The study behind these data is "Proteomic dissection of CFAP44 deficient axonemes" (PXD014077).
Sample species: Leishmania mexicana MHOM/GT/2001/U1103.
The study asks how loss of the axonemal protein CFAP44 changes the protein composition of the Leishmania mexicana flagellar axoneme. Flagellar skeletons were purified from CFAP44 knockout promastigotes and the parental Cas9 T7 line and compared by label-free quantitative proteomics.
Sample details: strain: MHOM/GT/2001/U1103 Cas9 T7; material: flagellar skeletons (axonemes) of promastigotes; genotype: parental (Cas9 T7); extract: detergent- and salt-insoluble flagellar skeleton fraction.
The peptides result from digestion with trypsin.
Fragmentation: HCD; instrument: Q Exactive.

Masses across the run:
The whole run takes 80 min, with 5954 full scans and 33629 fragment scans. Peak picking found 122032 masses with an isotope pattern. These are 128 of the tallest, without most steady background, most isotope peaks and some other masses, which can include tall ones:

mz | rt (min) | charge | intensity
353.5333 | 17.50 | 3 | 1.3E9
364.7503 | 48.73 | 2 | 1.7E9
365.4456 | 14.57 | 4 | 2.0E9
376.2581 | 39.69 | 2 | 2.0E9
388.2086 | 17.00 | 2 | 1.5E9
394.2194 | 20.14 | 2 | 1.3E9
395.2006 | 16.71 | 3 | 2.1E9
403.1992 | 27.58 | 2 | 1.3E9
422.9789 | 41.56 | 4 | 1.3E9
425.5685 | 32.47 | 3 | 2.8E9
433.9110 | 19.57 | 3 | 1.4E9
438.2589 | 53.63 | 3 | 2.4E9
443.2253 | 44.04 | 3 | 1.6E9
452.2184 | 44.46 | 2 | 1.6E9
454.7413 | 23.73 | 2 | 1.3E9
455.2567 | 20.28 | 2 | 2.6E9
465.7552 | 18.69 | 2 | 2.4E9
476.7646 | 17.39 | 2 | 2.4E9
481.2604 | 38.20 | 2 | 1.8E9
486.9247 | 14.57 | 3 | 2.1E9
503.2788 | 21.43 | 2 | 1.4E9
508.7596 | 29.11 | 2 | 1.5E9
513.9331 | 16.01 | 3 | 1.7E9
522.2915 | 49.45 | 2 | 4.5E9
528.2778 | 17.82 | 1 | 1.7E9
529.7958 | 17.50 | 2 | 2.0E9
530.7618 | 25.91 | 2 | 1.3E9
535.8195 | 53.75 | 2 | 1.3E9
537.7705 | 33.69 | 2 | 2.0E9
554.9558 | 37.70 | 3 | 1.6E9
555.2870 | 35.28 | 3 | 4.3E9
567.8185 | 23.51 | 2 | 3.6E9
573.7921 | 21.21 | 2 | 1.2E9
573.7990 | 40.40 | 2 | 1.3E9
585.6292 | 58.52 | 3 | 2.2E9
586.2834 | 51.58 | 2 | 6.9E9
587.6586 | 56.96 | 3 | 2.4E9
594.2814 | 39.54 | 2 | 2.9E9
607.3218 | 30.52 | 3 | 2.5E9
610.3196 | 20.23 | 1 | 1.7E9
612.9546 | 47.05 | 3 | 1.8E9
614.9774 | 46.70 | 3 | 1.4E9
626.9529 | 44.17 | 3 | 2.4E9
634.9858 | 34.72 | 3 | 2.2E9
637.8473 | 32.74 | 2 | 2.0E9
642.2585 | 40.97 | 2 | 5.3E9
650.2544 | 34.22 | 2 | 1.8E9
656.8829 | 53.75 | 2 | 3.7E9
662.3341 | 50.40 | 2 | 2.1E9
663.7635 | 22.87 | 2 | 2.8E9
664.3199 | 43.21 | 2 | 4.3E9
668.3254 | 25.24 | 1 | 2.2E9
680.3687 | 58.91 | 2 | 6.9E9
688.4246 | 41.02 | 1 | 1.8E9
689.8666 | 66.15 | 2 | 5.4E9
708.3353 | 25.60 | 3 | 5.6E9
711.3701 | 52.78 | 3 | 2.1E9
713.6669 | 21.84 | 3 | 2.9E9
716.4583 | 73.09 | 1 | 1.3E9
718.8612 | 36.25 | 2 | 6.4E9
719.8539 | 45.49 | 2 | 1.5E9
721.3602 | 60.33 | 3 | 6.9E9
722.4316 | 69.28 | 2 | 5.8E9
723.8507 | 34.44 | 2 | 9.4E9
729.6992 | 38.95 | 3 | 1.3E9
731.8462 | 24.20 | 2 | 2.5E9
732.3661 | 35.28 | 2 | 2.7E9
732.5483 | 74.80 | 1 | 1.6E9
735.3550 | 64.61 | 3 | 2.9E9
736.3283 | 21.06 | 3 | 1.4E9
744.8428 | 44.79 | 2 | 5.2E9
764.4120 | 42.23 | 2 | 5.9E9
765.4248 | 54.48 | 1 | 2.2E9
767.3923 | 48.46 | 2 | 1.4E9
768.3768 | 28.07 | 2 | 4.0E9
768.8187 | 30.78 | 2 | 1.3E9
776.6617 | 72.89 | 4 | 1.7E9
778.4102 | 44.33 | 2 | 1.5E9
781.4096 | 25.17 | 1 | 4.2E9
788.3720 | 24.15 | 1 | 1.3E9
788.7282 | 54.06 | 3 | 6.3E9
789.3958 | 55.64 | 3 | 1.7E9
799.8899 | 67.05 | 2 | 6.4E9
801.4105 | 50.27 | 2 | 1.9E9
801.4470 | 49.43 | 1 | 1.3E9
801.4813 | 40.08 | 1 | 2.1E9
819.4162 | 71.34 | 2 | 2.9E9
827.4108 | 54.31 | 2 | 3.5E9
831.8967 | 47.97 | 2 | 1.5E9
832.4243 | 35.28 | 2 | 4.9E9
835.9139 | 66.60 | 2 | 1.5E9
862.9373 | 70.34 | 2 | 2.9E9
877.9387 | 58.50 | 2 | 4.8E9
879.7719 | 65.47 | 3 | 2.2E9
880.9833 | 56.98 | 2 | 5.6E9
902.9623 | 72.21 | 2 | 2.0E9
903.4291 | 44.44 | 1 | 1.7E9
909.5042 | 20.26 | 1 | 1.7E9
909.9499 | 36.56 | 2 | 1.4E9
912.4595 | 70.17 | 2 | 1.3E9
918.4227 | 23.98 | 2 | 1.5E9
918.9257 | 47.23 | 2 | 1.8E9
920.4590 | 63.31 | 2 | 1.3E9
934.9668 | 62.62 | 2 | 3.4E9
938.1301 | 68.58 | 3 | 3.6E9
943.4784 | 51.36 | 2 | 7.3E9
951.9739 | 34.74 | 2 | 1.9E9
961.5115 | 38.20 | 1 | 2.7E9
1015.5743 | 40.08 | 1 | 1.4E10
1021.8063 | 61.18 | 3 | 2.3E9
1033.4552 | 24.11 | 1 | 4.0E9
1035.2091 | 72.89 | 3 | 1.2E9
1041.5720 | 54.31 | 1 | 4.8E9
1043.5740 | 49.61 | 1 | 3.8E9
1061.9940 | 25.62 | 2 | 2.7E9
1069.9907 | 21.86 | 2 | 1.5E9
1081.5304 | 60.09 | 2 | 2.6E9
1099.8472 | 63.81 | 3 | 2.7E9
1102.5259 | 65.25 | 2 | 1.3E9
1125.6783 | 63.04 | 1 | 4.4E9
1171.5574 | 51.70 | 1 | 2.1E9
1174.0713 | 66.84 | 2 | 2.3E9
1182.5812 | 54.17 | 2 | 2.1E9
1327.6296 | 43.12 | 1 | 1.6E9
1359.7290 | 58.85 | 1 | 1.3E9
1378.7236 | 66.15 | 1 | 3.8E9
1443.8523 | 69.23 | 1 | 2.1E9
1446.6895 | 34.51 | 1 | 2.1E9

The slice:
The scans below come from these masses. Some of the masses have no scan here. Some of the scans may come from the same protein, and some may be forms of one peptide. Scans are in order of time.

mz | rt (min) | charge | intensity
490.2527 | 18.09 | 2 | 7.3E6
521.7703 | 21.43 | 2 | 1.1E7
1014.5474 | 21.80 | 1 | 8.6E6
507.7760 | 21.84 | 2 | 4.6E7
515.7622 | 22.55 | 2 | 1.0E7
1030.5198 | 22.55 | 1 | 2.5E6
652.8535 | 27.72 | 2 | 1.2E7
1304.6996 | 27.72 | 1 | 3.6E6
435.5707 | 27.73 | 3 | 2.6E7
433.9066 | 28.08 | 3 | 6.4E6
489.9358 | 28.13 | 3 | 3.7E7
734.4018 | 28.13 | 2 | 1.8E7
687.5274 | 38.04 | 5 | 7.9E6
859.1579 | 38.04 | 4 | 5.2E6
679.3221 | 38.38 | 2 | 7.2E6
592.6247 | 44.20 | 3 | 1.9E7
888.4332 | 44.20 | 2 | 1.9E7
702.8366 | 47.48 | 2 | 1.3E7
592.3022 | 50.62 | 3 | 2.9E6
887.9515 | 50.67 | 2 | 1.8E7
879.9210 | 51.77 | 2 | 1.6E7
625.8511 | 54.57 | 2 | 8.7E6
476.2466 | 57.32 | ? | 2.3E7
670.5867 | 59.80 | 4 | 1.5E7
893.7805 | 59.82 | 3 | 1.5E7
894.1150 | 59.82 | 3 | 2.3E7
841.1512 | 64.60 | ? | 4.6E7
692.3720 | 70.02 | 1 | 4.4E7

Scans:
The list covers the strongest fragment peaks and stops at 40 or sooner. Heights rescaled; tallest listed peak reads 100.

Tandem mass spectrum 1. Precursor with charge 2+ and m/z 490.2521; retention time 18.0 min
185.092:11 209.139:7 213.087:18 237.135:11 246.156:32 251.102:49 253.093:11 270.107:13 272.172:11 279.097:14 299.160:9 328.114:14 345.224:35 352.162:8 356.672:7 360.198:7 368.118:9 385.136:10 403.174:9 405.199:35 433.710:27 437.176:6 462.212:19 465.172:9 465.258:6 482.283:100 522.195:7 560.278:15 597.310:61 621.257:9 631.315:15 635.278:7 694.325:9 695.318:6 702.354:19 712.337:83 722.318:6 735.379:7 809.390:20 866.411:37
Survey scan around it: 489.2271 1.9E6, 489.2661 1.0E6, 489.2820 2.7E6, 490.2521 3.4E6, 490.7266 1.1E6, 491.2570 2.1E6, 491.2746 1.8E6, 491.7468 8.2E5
Fragment ions: [(246.156, "y2+ +AR"), (345.224, "y3+ +V"), (482.283, "y4+ +H"), (597.310, "y5+ +D"), (299.160, "y5++"), (712.337, "y6+ +D"), (356.672, "y6++"), (809.390, "y7+ +P"), (405.199, "y7++"), (866.411, "y8+ +G"), (433.710, "y8++"), (635.278, "b6+"), (465.258, "y4-NH3+"), (694.325, "y6-H2O+"), (185.092, "internal PD-CO"), (209.139, "internal HV-CO"), (213.087, "internal PD"), (237.135, "internal HV"), (253.093, "internal DH"), (270.107, "internal GPD"), (328.114, "internal PDD"), (352.162, "internal DHV"), (368.118, "internal DDH"), (385.136, "internal GPDD"), (465.172, "internal PDDH")]
What it could be:
* LGPDDHVAR | high
Protein: IQ motif and ubiquitin-like domain-containing protein (LMXM_22_0900, E9AVS2)

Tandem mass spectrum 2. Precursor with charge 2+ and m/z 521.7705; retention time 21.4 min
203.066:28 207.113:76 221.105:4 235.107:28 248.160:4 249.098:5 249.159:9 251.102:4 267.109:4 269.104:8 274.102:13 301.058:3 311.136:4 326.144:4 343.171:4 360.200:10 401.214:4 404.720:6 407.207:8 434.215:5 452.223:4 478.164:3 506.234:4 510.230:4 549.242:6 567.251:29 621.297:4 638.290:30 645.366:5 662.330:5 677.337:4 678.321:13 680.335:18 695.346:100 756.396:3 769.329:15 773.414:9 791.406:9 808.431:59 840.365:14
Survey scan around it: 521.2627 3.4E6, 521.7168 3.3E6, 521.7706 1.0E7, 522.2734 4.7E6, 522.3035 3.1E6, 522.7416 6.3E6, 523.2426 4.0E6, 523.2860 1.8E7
Fragment ions: [(695.346, "y6+"), (808.431, "y7+ +L"), (404.720, "y7++"), (235.107, "b2+ +AY"), (401.214, "y3-NH3+"), (621.297, "y5-NH3+"), (677.337, "y6-H2O+"), (678.321, "y6-NH3+"), (791.406, "y7-NH3+"), (207.113, "a2+"), (434.215, "internal GGYR")]
What it could be:
* AYLGGYRDK | fairly high
Protein: IQ motif and ubiquitin-like domain-containing protein (LMXM_22_0900, E9AVS2)
Likely co-fragmented peptide: SDAMDYGQR (2+, m/z 521.72): b2+ 203.066, b3+ 274.102, y3+ 360.200, y5+ 638.290, y6+ 769.329, y7+ 840.365

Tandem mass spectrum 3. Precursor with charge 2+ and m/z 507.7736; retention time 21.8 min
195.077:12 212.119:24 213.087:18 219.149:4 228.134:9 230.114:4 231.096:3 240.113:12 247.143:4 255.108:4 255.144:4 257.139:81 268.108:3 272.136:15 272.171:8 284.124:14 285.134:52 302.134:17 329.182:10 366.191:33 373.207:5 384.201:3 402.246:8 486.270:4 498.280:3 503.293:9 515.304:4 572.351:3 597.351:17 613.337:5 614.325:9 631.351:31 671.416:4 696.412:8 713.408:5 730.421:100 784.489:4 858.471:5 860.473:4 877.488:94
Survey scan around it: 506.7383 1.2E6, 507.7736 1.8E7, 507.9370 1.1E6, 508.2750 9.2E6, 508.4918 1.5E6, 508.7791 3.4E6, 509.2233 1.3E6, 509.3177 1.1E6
Fragment ions: [(402.246, "y3+ +LNR"), (503.293, "y4+ +T"), (631.351, "y5+ +Q"), (730.421, "y6+ +V"), (877.488, "y7+ +F"), (285.134, "b2+ +HF"), (384.201, "b3+ +V"), (272.136, "y2-NH3+"), (486.270, "y4-NH3+"), (613.337, "y5-H2O+"), (614.325, "y5-NH3+"), (366.191, "b3-H2O+"), (257.139, "a2+"), (219.149, "internal FV-CO"), (228.134, "internal VQ"), (230.114, "internal QT"), (247.143, "internal FV"), (329.182, "internal VQT")]
What it could be:
* HFVQTLNR | fairly high
Protein: IQ motif and ubiquitin-like domain-containing protein (LMXM_22_0900, E9AVS2)

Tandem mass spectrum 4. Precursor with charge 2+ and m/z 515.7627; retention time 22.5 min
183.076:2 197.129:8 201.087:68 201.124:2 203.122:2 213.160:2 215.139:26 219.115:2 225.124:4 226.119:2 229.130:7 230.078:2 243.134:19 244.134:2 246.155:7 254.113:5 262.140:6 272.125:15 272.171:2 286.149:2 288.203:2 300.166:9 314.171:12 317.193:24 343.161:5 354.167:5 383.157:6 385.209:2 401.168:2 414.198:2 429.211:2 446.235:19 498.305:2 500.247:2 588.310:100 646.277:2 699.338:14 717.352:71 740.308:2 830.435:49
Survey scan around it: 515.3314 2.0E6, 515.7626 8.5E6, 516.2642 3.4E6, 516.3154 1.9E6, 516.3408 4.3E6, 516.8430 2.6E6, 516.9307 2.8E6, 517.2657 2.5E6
Fragment ions: [(246.155, "y2+ +AR"), (317.193, "y3+ +A"), (446.235, "y4+ +E"), (588.310, "y6+ +AA"), (717.352, "y7+ +E"), (830.435, "y8+ +L"), (201.087, "b2+ +AE"), (314.171, "b3+ +L"), (229.130, "y2-NH3+"), (300.166, "y3-NH3+"), (429.211, "y4-NH3+"), (500.247, "y5-NH3+"), (286.149, "y6-NH3++"), (699.338, "y7-H2O+"), (183.076, "b2-H2O+"), (215.139, "internal EL-CO"), (225.124, "internal EL-H2O"), (243.134, "internal EL"), (254.113, "internal EAA-H2O"), (272.125, "internal EAA"), (343.161, "internal AAEA"), (385.209, "internal LEAA"), (401.168, "internal EAAE")]
What it could be:
* AELEAAEAAR | high
Protein: IQ motif and ubiquitin-like domain-containing protein (LMXM_22_0900, E9AVS2)

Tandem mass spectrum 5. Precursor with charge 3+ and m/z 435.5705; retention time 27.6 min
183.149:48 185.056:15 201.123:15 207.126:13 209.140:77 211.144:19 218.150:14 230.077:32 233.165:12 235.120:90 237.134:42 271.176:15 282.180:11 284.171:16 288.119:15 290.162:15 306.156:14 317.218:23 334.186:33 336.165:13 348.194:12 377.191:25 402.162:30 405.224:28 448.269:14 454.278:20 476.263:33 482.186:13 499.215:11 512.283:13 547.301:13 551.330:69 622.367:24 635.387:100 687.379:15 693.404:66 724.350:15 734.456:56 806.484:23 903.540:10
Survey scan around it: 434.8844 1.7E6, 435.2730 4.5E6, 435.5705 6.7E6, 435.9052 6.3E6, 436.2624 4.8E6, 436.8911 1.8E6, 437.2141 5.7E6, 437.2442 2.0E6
Fragment ions: [(218.150, "y2+ +AK"), (317.218, "y3+ +V"), (454.278, "y4+ +H"), (551.330, "y5+ +P"), (622.367, "y6+ +A"), (693.404, "y7+ +A"), (806.484, "y8+ +L"), (903.540, "y9+ +P"), (288.119, "b3+ +TAD"), (402.162, "b4+ +N"), (499.215, "b5+ +P"), (201.123, "y2-NH3+"), (482.186, "b5-NH3+"), (282.180, "internal PLA"), (306.156, "internal APH"), (334.186, "internal PHV"), (377.191, "internal AAPH"), (405.224, "internal APHV")]
What it could be:
* TADNPLAAPHVAK | high
Protein: IQ motif and ubiquitin-like domain-containing protein (LMXM_22_0900, E9AVS2)

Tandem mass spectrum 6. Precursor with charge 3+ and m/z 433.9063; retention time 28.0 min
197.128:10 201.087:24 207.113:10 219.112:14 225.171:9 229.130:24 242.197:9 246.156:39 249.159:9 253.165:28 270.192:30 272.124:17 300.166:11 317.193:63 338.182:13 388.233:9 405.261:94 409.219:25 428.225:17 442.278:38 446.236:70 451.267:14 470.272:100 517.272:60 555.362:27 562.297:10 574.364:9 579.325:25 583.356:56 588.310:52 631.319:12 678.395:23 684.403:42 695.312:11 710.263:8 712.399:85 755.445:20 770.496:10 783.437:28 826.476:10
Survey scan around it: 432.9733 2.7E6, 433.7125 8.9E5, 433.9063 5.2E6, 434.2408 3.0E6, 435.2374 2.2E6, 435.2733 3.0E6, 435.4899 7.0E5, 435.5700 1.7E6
Relative to scan 4, the neutral mass is about 269.19 Da heavier. The peaks in common include that scan's y2+, y3+, y4+ and y6+. Moved by the same mass: scan 4's b2+ to 470.272 (b4+ here), b3+ to 583.356 (b5+ here).
Fragment ions: [(246.156, "y2+ +AR"), (317.193, "y3+ +A"), (446.236, "y4+ +E"), (517.272, "y5+ +A"), (588.310, "y6+ +A"), (270.192, "b2+ +IR"), (470.272, "b4+ +AE"), (583.356, "b5+ +L"), (712.399, "b6+ +E"), (783.437, "b7+ +A"), (229.130, "y2-NH3+"), (300.166, "y3-NH3+"), (253.165, "b2-NH3+"), (242.197, "a2+"), (442.278, "a4+"), (555.362, "a5+"), (684.403, "a6+"), (755.445, "a7+"), (428.225, "parent-NH3+++"), (201.087, "internal AE"), (272.124, "internal EAA")]
What it could be:
* IRAELEAAEAAR | high
Protein: IQ motif and ubiquitin-like domain-containing protein (LMXM_22_0900, E9AVS2)

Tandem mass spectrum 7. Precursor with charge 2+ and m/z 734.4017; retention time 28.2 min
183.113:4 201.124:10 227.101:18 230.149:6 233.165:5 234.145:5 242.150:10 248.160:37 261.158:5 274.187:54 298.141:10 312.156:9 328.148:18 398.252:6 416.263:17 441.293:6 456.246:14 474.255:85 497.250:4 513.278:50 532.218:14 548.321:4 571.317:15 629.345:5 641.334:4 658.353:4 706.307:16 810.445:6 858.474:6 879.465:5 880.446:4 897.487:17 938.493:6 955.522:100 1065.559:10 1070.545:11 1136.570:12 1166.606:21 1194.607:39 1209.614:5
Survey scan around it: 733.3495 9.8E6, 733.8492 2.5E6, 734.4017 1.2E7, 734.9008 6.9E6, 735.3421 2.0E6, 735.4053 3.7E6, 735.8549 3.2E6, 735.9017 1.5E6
Fragment ions: [(274.187, "y2+ +VR"), (571.317, "y5+ +PAE"), (658.353, "y6+ +S"), (858.474, "y8+ +SL"), (955.522, "y9+ +P"), (1070.545, "y10+ +D"), (242.150, "b2+ +IQ"), (398.252, "b3+ +R"), (513.278, "b4+ +D"), (810.445, "b7+ +PSL"), (897.487, "b8+ +S"), (1065.559, "b10+ +PA"), (1194.607, "b11+ +E"), (641.334, "y6-NH3+"), (938.493, "y9-NH3+"), (1209.614, "y11-NH3+"), (879.465, "b8-H2O+"), (880.446, "b8-NH3+"), (183.113, "internal SL-H2O"), (201.124, "internal SL"), (298.141, "internal PAE"), (497.250, "internal QRDP")]
What it could be:
* IQRDPSLSPAEVR | high
Protein: IQ motif and ubiquitin-like domain-containing protein (LMXM_22_0900, E9AVS2)

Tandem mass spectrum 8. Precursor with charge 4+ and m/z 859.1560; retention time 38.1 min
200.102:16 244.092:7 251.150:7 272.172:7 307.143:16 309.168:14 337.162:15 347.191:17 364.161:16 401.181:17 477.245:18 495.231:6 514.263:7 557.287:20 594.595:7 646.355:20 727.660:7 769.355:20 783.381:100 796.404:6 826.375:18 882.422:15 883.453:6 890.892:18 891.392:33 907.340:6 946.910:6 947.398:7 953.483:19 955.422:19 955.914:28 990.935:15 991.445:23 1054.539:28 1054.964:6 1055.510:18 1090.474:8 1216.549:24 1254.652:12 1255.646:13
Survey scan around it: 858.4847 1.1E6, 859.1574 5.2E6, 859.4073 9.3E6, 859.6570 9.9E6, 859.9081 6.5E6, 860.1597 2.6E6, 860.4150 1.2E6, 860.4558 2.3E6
Fragment ions: [(307.143, "y2+ +C(cam)K"), (557.287, "y4+ +HL"), (783.381, "y6+ +PE"), (953.483, "y8+ +AV"), (477.245, "y8++"), (1054.539, "y9+ +T"), (1254.652, "y11+ +SL"), (200.102, "b3+ +AGA"), (337.162, "b4+ +H"), (495.231, "b6+ +GT"), (769.355, "b16++"), (826.375, "b17++ +N"), (890.892, "b18++ +E"), (955.422, "b19++ +E"), (990.935, "b20++ +A"), (1054.964, "b21++ +Q"), (1090.474, "b22++ +A"), (946.910, "b19-NH3++"), (309.168, "a4+"), (244.092, "internal EN"), (251.150, "internal HL"), (364.161, "internal PEH"), (891.392, "b18++ M+1"), (991.445, "b20++ M+1"), (1255.646, "y11+ M+1")]
What it could be:
* AGAHGTALARDDTNGENEEAQASLTAVPEHLC(cam)K | fairly high
Protein: IQ motif and ubiquitin-like domain-containing protein (LMXM_22_0900, E9AVS2)

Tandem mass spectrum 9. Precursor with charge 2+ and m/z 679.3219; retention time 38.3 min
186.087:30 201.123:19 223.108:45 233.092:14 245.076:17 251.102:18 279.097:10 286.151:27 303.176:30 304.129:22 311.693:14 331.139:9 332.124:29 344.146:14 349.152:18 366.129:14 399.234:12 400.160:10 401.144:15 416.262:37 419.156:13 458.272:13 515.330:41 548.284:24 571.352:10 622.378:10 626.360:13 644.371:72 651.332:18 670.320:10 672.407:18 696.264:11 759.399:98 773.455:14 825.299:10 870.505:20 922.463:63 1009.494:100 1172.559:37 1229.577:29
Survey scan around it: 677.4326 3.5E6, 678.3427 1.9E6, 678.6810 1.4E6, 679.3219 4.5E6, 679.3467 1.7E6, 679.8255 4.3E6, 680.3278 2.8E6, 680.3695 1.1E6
Fragment ions: [(303.176, "y2+ +QR"), (416.262, "y3+ +I"), (515.330, "y4+ +V"), (644.371, "y5+ +E"), (759.399, "y6+ +D"), (922.463, "y7+ +Y"), (1009.494, "y8+ +S"), (1172.559, "y9+ +Y"), (1229.577, "y10+ +G"), (186.087, "b2+ +QG"), (349.152, "b3+ +Y"), (286.151, "y2-NH3+"), (399.234, "y3-NH3+"), (626.360, "y5-H2O+"), (331.139, "b3-H2O+"), (332.124, "b3-NH3+"), (419.156, "b4-NH3+"), (696.264, "b6-H2O+"), (825.299, "b7-H2O+"), (670.320, "parent-H2O++"), (223.108, "internal YS-CO"), (233.092, "internal YS-H2O"), (245.076, "internal DE"), (251.102, "internal YS"), (279.097, "internal YD"), (344.146, "internal DEV"), (366.129, "internal SYD")]
What it could be:
* QGYSYDEVIQR | high
Protein: IQ motif and ubiquitin-like domain-containing protein (LMXM_22_0900, E9AVS2)

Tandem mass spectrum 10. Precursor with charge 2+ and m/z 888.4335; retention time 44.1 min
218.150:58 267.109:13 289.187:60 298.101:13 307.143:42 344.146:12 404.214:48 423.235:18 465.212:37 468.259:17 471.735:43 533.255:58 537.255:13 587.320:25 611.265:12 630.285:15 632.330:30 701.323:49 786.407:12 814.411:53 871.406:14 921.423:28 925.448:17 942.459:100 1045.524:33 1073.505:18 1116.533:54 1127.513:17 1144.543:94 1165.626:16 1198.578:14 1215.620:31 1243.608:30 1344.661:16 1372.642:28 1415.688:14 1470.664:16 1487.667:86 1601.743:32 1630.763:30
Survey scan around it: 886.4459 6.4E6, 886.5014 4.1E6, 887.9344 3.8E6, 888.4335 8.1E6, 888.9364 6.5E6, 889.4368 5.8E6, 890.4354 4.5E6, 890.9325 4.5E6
Fragment ions: [(218.150, "y2+ +AK"), (289.187, "y3+ +A"), (404.214, "y4+ +D"), (533.255, "y5+ +E"), (632.330, "y6+ +V"), (630.285, "b5+"), (701.323, "b6+ +A"), (814.411, "b7+ +L"), (942.459, "b8+ +Q"), (471.735, "b8++"), (1073.505, "b9+ +M"), (537.255, "b9++"), (1144.543, "b10+ +A"), (1243.608, "b11+ +V"), (1372.642, "b12+ +E"), (1487.667, "b13+ +D"), (1630.763, "y15-NH3+"), (1127.513, "b10-NH3+"), (1470.664, "b13-NH3+"), (786.407, "a7+"), (1215.620, "a11+"), (1344.661, "a12+"), (344.146, "internal VED")]
What it could be:
* QSREEALQMAVEDAAK | high
Protein: IQ motif and ubiquitin-like domain-containing protein (LMXM_22_0900, E9AVS2)

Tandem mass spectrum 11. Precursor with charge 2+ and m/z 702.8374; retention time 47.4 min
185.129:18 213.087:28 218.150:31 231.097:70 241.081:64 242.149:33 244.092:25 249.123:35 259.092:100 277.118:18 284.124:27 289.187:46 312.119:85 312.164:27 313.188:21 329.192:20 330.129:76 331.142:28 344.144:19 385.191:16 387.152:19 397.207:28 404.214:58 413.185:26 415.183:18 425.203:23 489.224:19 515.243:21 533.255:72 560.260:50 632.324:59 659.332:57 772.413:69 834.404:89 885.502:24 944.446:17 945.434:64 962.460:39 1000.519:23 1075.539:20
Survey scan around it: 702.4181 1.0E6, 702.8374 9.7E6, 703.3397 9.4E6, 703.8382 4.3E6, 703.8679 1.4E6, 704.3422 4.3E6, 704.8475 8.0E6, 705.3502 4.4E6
Compared with scan 10, the neutral mass is about 371.19 Da lighter. Recurring here: that scan's y2+, y3+, y4+, y5+ and y6+. Shifted by that mass: scan 10's b5+ to 259.092 (b2+ here), b6+ to 330.129 (b3+ here).
Fragment ions: [(218.150, "y2+ +AK"), (289.187, "y3+ +A"), (404.214, "y4+ +D"), (533.255, "y5+ +E"), (632.324, "y6+ +V"), (834.404, "y8+ +MA"), (962.460, "y9+ +Q"), (1075.539, "y10+ +L"), (259.092, "b2+ +EE"), (330.129, "b3+ +A"), (515.243, "y5-H2O+"), (944.446, "y9-H2O+"), (945.434, "y9-NH3+"), (241.081, "b2-H2O+"), (312.119, "b3-H2O+"), (425.203, "b4-H2O+"), (231.097, "a2+"), (185.129, "internal AL"), (242.149, "internal LQ"), (313.188, "internal ALQ"), (331.142, "internal QMA"), (344.144, "internal VED"), (387.152, "internal EDAA"), (415.183, "internal AVED")]
What it could be:
* EEALQMAVEDAAK | high
Protein: IQ motif and ubiquitin-like domain-containing protein (LMXM_22_0900, E9AVS2)

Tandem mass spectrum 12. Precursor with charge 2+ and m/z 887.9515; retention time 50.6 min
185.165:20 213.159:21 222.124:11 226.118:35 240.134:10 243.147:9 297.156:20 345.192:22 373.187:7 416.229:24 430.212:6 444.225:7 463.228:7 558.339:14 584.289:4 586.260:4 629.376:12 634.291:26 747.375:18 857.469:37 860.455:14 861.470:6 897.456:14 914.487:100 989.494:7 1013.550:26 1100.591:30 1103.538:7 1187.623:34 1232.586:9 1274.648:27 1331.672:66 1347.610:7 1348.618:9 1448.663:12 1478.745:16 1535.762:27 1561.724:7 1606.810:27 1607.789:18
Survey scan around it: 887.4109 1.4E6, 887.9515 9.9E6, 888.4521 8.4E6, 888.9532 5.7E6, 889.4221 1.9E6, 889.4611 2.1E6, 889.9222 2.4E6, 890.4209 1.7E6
Fragment ions: [(558.339, "y5+"), (629.376, "y6+ +A"), (857.469, "y8+ +PM"), (914.487, "y9+ +G"), (1013.550, "y10+ +V"), (1100.591, "y11+ +S"), (1187.623, "y12+ +S"), (1274.648, "y13+ +S"), (1331.672, "y14+ +G"), (1478.745, "y15+ +F"), (1535.762, "y16+ +G"), (1606.810, "y17+ +A"), (240.134, "b3+ +APA"), (297.156, "b4+ +G"), (444.225, "b5+ +F"), (897.456, "y9-NH3+"), (222.124, "b3-H2O+"), (416.229, "a5+"), (185.165, "internal IV-CO"), (213.159, "internal IV"), (226.118, "internal PAG"), (373.187, "internal PAGF"), (430.212, "internal PAGFG"), (584.289, "internal PMAGNI")]
What it could be:
* APAGFGSSSVGPMAGNIVR | high
Protein: IQ motif and ubiquitin-like domain-containing protein (LMXM_22_0900, E9AVS2)

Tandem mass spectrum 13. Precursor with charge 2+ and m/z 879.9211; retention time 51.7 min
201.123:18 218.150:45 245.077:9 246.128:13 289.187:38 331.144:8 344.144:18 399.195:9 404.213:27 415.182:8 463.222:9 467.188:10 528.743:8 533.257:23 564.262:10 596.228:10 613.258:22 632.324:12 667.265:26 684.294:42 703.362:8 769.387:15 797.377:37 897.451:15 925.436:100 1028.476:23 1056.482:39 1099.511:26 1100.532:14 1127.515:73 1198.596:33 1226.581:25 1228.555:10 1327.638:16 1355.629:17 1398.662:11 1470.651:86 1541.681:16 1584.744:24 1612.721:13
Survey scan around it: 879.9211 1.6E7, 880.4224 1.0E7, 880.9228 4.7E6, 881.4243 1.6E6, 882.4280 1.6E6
Relative to scan 10, this peptide measures about 17.02 Da lighter. Recurring here: scan 10's y2+, y3+, y4+, y5+ and y6+. Shifted by that mass, divided by the ion's charge: scan 10's b5+ to 613.258, b6+ to 684.294, b7+ to 797.377, b8+ to 925.436, b8++ to 463.222.
Fragment ions: [(218.150, "y2+ +AK"), (289.187, "y3+ +A"), (404.213, "y4+ +D"), (533.257, "y5+ +E"), (632.324, "y6+ +V"), (703.362, "y7+ +A"), (613.258, "b5+"), (684.294, "b6+ +A"), (797.377, "b7+ +L"), (925.436, "b8+ +Q"), (463.222, "b8++"), (1056.482, "b9+ +M"), (528.743, "b9++"), (1127.515, "b10+ +A"), (564.262, "b10++"), (1226.581, "b11+ +V"), (1355.629, "b12+ +E"), (1470.651, "b13+ +D"), (1541.681, "b14+ +A"), (1612.721, "b15+ +A"), (201.123, "y2-NH3+"), (467.188, "b4-NH3+"), (596.228, "b5-NH3+"), (667.265, "b6-NH3+"), (769.387, "a7+"), (1028.476, "a9+"), (1327.638, "a12+"), (245.077, "internal ED"), (331.144, "internal QMA"), (344.144, "internal VED"), (415.182, "internal AVED")]
What it could be:
* (pyro)-QSREEALQMAVEDAAK | high
Protein: IQ motif and ubiquitin-like domain-containing protein (LMXM_22_0900, E9AVS2)

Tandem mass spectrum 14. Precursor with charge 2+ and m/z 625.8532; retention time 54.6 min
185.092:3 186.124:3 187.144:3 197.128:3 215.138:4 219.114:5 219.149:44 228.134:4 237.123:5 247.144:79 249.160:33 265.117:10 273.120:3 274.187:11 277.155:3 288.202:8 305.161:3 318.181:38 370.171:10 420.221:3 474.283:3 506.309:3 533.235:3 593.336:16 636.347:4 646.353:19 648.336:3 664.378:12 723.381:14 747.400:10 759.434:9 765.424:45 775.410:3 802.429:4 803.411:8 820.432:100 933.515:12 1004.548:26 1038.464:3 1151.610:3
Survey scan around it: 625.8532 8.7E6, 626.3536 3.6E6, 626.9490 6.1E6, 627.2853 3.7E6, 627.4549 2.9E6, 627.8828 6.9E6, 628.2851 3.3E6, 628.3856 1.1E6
Fragment ions: [(288.202, "y2+ +IR"), (636.347, "y5+ +GQY"), (723.381, "y6+ +S"), (820.432, "y7+ +P"), (933.515, "y8+ +L"), (1004.548, "y9+ +A"), (1151.610, "y10+ +F"), (247.144, "b2+ +VF"), (318.181, "b3+ +A"), (803.411, "y7-NH3+"), (219.149, "a2+"), (185.092, "internal PS"), (219.114, "internal FA"), (249.160, "internal YI-CO"), (273.120, "internal SGQ"), (277.155, "internal YI"), (370.171, "internal PSGQ"), (533.235, "internal PSGQY")]
What it could be:
* VFALPSGQYIR | fairly high
Protein: PDZ domain-containing protein (LMXM_19_0380, E9ARZ0)

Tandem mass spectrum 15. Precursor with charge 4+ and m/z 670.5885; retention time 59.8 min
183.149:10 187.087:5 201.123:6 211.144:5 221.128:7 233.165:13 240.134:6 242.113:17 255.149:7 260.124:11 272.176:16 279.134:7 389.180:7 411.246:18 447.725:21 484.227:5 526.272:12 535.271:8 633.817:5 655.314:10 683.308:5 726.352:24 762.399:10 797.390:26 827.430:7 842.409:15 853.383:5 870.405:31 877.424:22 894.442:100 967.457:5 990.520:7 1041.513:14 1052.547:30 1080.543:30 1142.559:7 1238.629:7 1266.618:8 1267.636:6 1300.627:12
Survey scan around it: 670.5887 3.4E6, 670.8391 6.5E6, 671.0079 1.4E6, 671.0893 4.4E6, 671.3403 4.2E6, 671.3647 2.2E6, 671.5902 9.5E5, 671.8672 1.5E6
Fragment ions: [(411.246, "y3+ +VHR"), (526.272, "y4+ +D"), (655.314, "y5+ +E"), (726.352, "y6+ +A"), (797.390, "y7+ +A"), (894.442, "y8+ +P"), (447.725, "y8++"), (1041.513, "y9+ +F"), (1142.559, "y10+ +T"), (1300.627, "y12+ +SA"), (870.405, "b8+"), (967.457, "b9+ +P"), (1080.543, "b10+ +I"), (1266.618, "b11+ +W"), (633.817, "b11++"), (877.424, "y8-NH3+"), (853.383, "b8-NH3+"), (842.409, "a8+"), (1052.547, "a10+"), (1238.629, "a11+"), (183.149, "internal PI-CO"), (201.123, "internal IS"), (211.144, "internal PI"), (240.134, "internal PAA"), (242.113, "internal SAT-H2O"), (260.124, "internal SAT")]
What it could be:
* GNLNDRAEPIWISATFPAAEDVHR | high
Protein: IQ motif and ubiquitin-like domain-containing protein (LMXM_22_0900, E9AVS2)

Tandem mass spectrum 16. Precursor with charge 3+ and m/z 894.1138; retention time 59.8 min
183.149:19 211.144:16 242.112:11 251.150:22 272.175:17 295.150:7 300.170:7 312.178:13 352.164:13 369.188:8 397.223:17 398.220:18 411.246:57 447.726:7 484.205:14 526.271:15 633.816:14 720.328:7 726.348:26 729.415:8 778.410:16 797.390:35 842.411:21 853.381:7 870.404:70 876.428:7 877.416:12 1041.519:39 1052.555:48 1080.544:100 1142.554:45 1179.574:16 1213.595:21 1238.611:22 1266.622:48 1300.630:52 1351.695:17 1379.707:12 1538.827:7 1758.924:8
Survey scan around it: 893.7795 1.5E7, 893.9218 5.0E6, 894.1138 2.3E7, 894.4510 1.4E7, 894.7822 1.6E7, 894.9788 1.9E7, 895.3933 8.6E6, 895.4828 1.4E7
Fragment ions: [(312.178, "y2+ +HR"), (411.246, "y3+ +V"), (526.271, "y4+ +D"), (726.348, "y6+ +AE"), (797.390, "y7+ +A"), (447.726, "y8++ +P"), (1041.519, "y9+ +F"), (1142.554, "y10+ +T"), (1213.595, "y11+ +A"), (1300.630, "y12+ +S"), (870.404, "b8+"), (1080.544, "b10+ +PI"), (1266.622, "b11+ +W"), (633.816, "b11++"), (1379.707, "b12+ +I"), (295.150, "y2-NH3+"), (876.428, "y8-H2O+"), (877.416, "y8-NH3+"), (853.381, "b8-NH3+"), (842.411, "a8+"), (1052.555, "a10+"), (183.149, "internal PI-CO"), (211.144, "internal PI"), (272.175, "internal IW-CO"), (300.170, "internal IW"), (352.164, "internal DVH"), (397.223, "internal PIW"), (484.205, "internal PAAED")]
What it could be:
* GNLNDRAEPIWISATFPAAEDVHR isolated at M+1 | high
Protein: IQ motif and ubiquitin-like domain-containing protein (LMXM_22_0900, E9AVS2)

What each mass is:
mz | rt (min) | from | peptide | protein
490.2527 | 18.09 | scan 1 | LGPDDHVAR | IQ motif and ubiquitin-like domain-containing protein (E9AVS2)
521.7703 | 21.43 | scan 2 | AYLGGYRDK | IQ motif and ubiquitin-like domain-containing protein (E9AVS2)
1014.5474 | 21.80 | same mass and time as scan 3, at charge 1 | HFVQTLNR | IQ motif and ubiquitin-like domain-containing protein (E9AVS2)
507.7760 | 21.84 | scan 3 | HFVQTLNR | IQ motif and ubiquitin-like domain-containing protein (E9AVS2)
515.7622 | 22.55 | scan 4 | AELEAAEAAR | IQ motif and ubiquitin-like domain-containing protein (E9AVS2)
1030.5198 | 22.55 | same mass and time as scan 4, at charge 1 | AELEAAEAAR | IQ motif and ubiquitin-like domain-containing protein (E9AVS2)
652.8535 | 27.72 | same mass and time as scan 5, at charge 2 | TADNPLAAPHVAK | IQ motif and ubiquitin-like domain-containing protein (E9AVS2)
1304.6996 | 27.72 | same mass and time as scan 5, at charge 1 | TADNPLAAPHVAK | IQ motif and ubiquitin-like domain-containing protein (E9AVS2)
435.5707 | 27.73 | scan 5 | TADNPLAAPHVAK | IQ motif and ubiquitin-like domain-containing protein (E9AVS2)
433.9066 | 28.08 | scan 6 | IRAELEAAEAAR | IQ motif and ubiquitin-like domain-containing protein (E9AVS2)
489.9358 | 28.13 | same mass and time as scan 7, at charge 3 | IQRDPSLSPAEVR | IQ motif and ubiquitin-like domain-containing protein (E9AVS2)
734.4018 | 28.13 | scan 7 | IQRDPSLSPAEVR | IQ motif and ubiquitin-like domain-containing protein (E9AVS2)
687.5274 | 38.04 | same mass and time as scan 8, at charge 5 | AGAHGTALARDDTNGENEEAQASLTAVPEHLC(cam)K | IQ motif and ubiquitin-like domain-containing protein (E9AVS2)
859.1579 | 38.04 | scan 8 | AGAHGTALARDDTNGENEEAQASLTAVPEHLC(cam)K | IQ motif and ubiquitin-like domain-containing protein (E9AVS2)
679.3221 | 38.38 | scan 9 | QGYSYDEVIQR | IQ motif and ubiquitin-like domain-containing protein (E9AVS2)
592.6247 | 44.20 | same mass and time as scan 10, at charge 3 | QSREEALQMAVEDAAK | IQ motif and ubiquitin-like domain-containing protein (E9AVS2)
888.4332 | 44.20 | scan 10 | QSREEALQMAVEDAAK | IQ motif and ubiquitin-like domain-containing protein (E9AVS2)
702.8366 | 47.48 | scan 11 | EEALQMAVEDAAK | IQ motif and ubiquitin-like domain-containing protein (E9AVS2)
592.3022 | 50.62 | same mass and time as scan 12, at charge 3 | APAGFGSSSVGPMAGNIVR | IQ motif and ubiquitin-like domain-containing protein (E9AVS2)
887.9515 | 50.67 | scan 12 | APAGFGSSSVGPMAGNIVR | IQ motif and ubiquitin-like domain-containing protein (E9AVS2)
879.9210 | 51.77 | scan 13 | (pyro)-QSREEALQMAVEDAAK | IQ motif and ubiquitin-like domain-containing protein (E9AVS2)
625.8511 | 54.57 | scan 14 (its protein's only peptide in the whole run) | VFALPSGQYIR | PDZ domain-containing protein (E9ARZ0) (rests on one peptide)
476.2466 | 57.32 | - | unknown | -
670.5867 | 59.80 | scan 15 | GNLNDRAEPIWISATFPAAEDVHR | IQ motif and ubiquitin-like domain-containing protein (E9AVS2)
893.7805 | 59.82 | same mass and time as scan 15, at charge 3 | GNLNDRAEPIWISATFPAAEDVHR | IQ motif and ubiquitin-like domain-containing protein (E9AVS2)
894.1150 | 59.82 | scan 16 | GNLNDRAEPIWISATFPAAEDVHR isolated at M+1 | IQ motif and ubiquitin-like domain-containing protein (E9AVS2)
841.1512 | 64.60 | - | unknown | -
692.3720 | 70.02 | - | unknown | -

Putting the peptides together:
- Scans 1, 2, 3, 4, 5, 6, 7, 8, 9, 10, 11, 12, 13, 15 and 16: 13 peptides of IQ motif and ubiquitin-like domain-containing protein (LMXM_22_0900, E9AVS2). These scans cover residues 192-204, 338-403, 425-435, 484-492, 599-610, 618-633, 663-675, 707-714 and 765-783 of its 925 residues.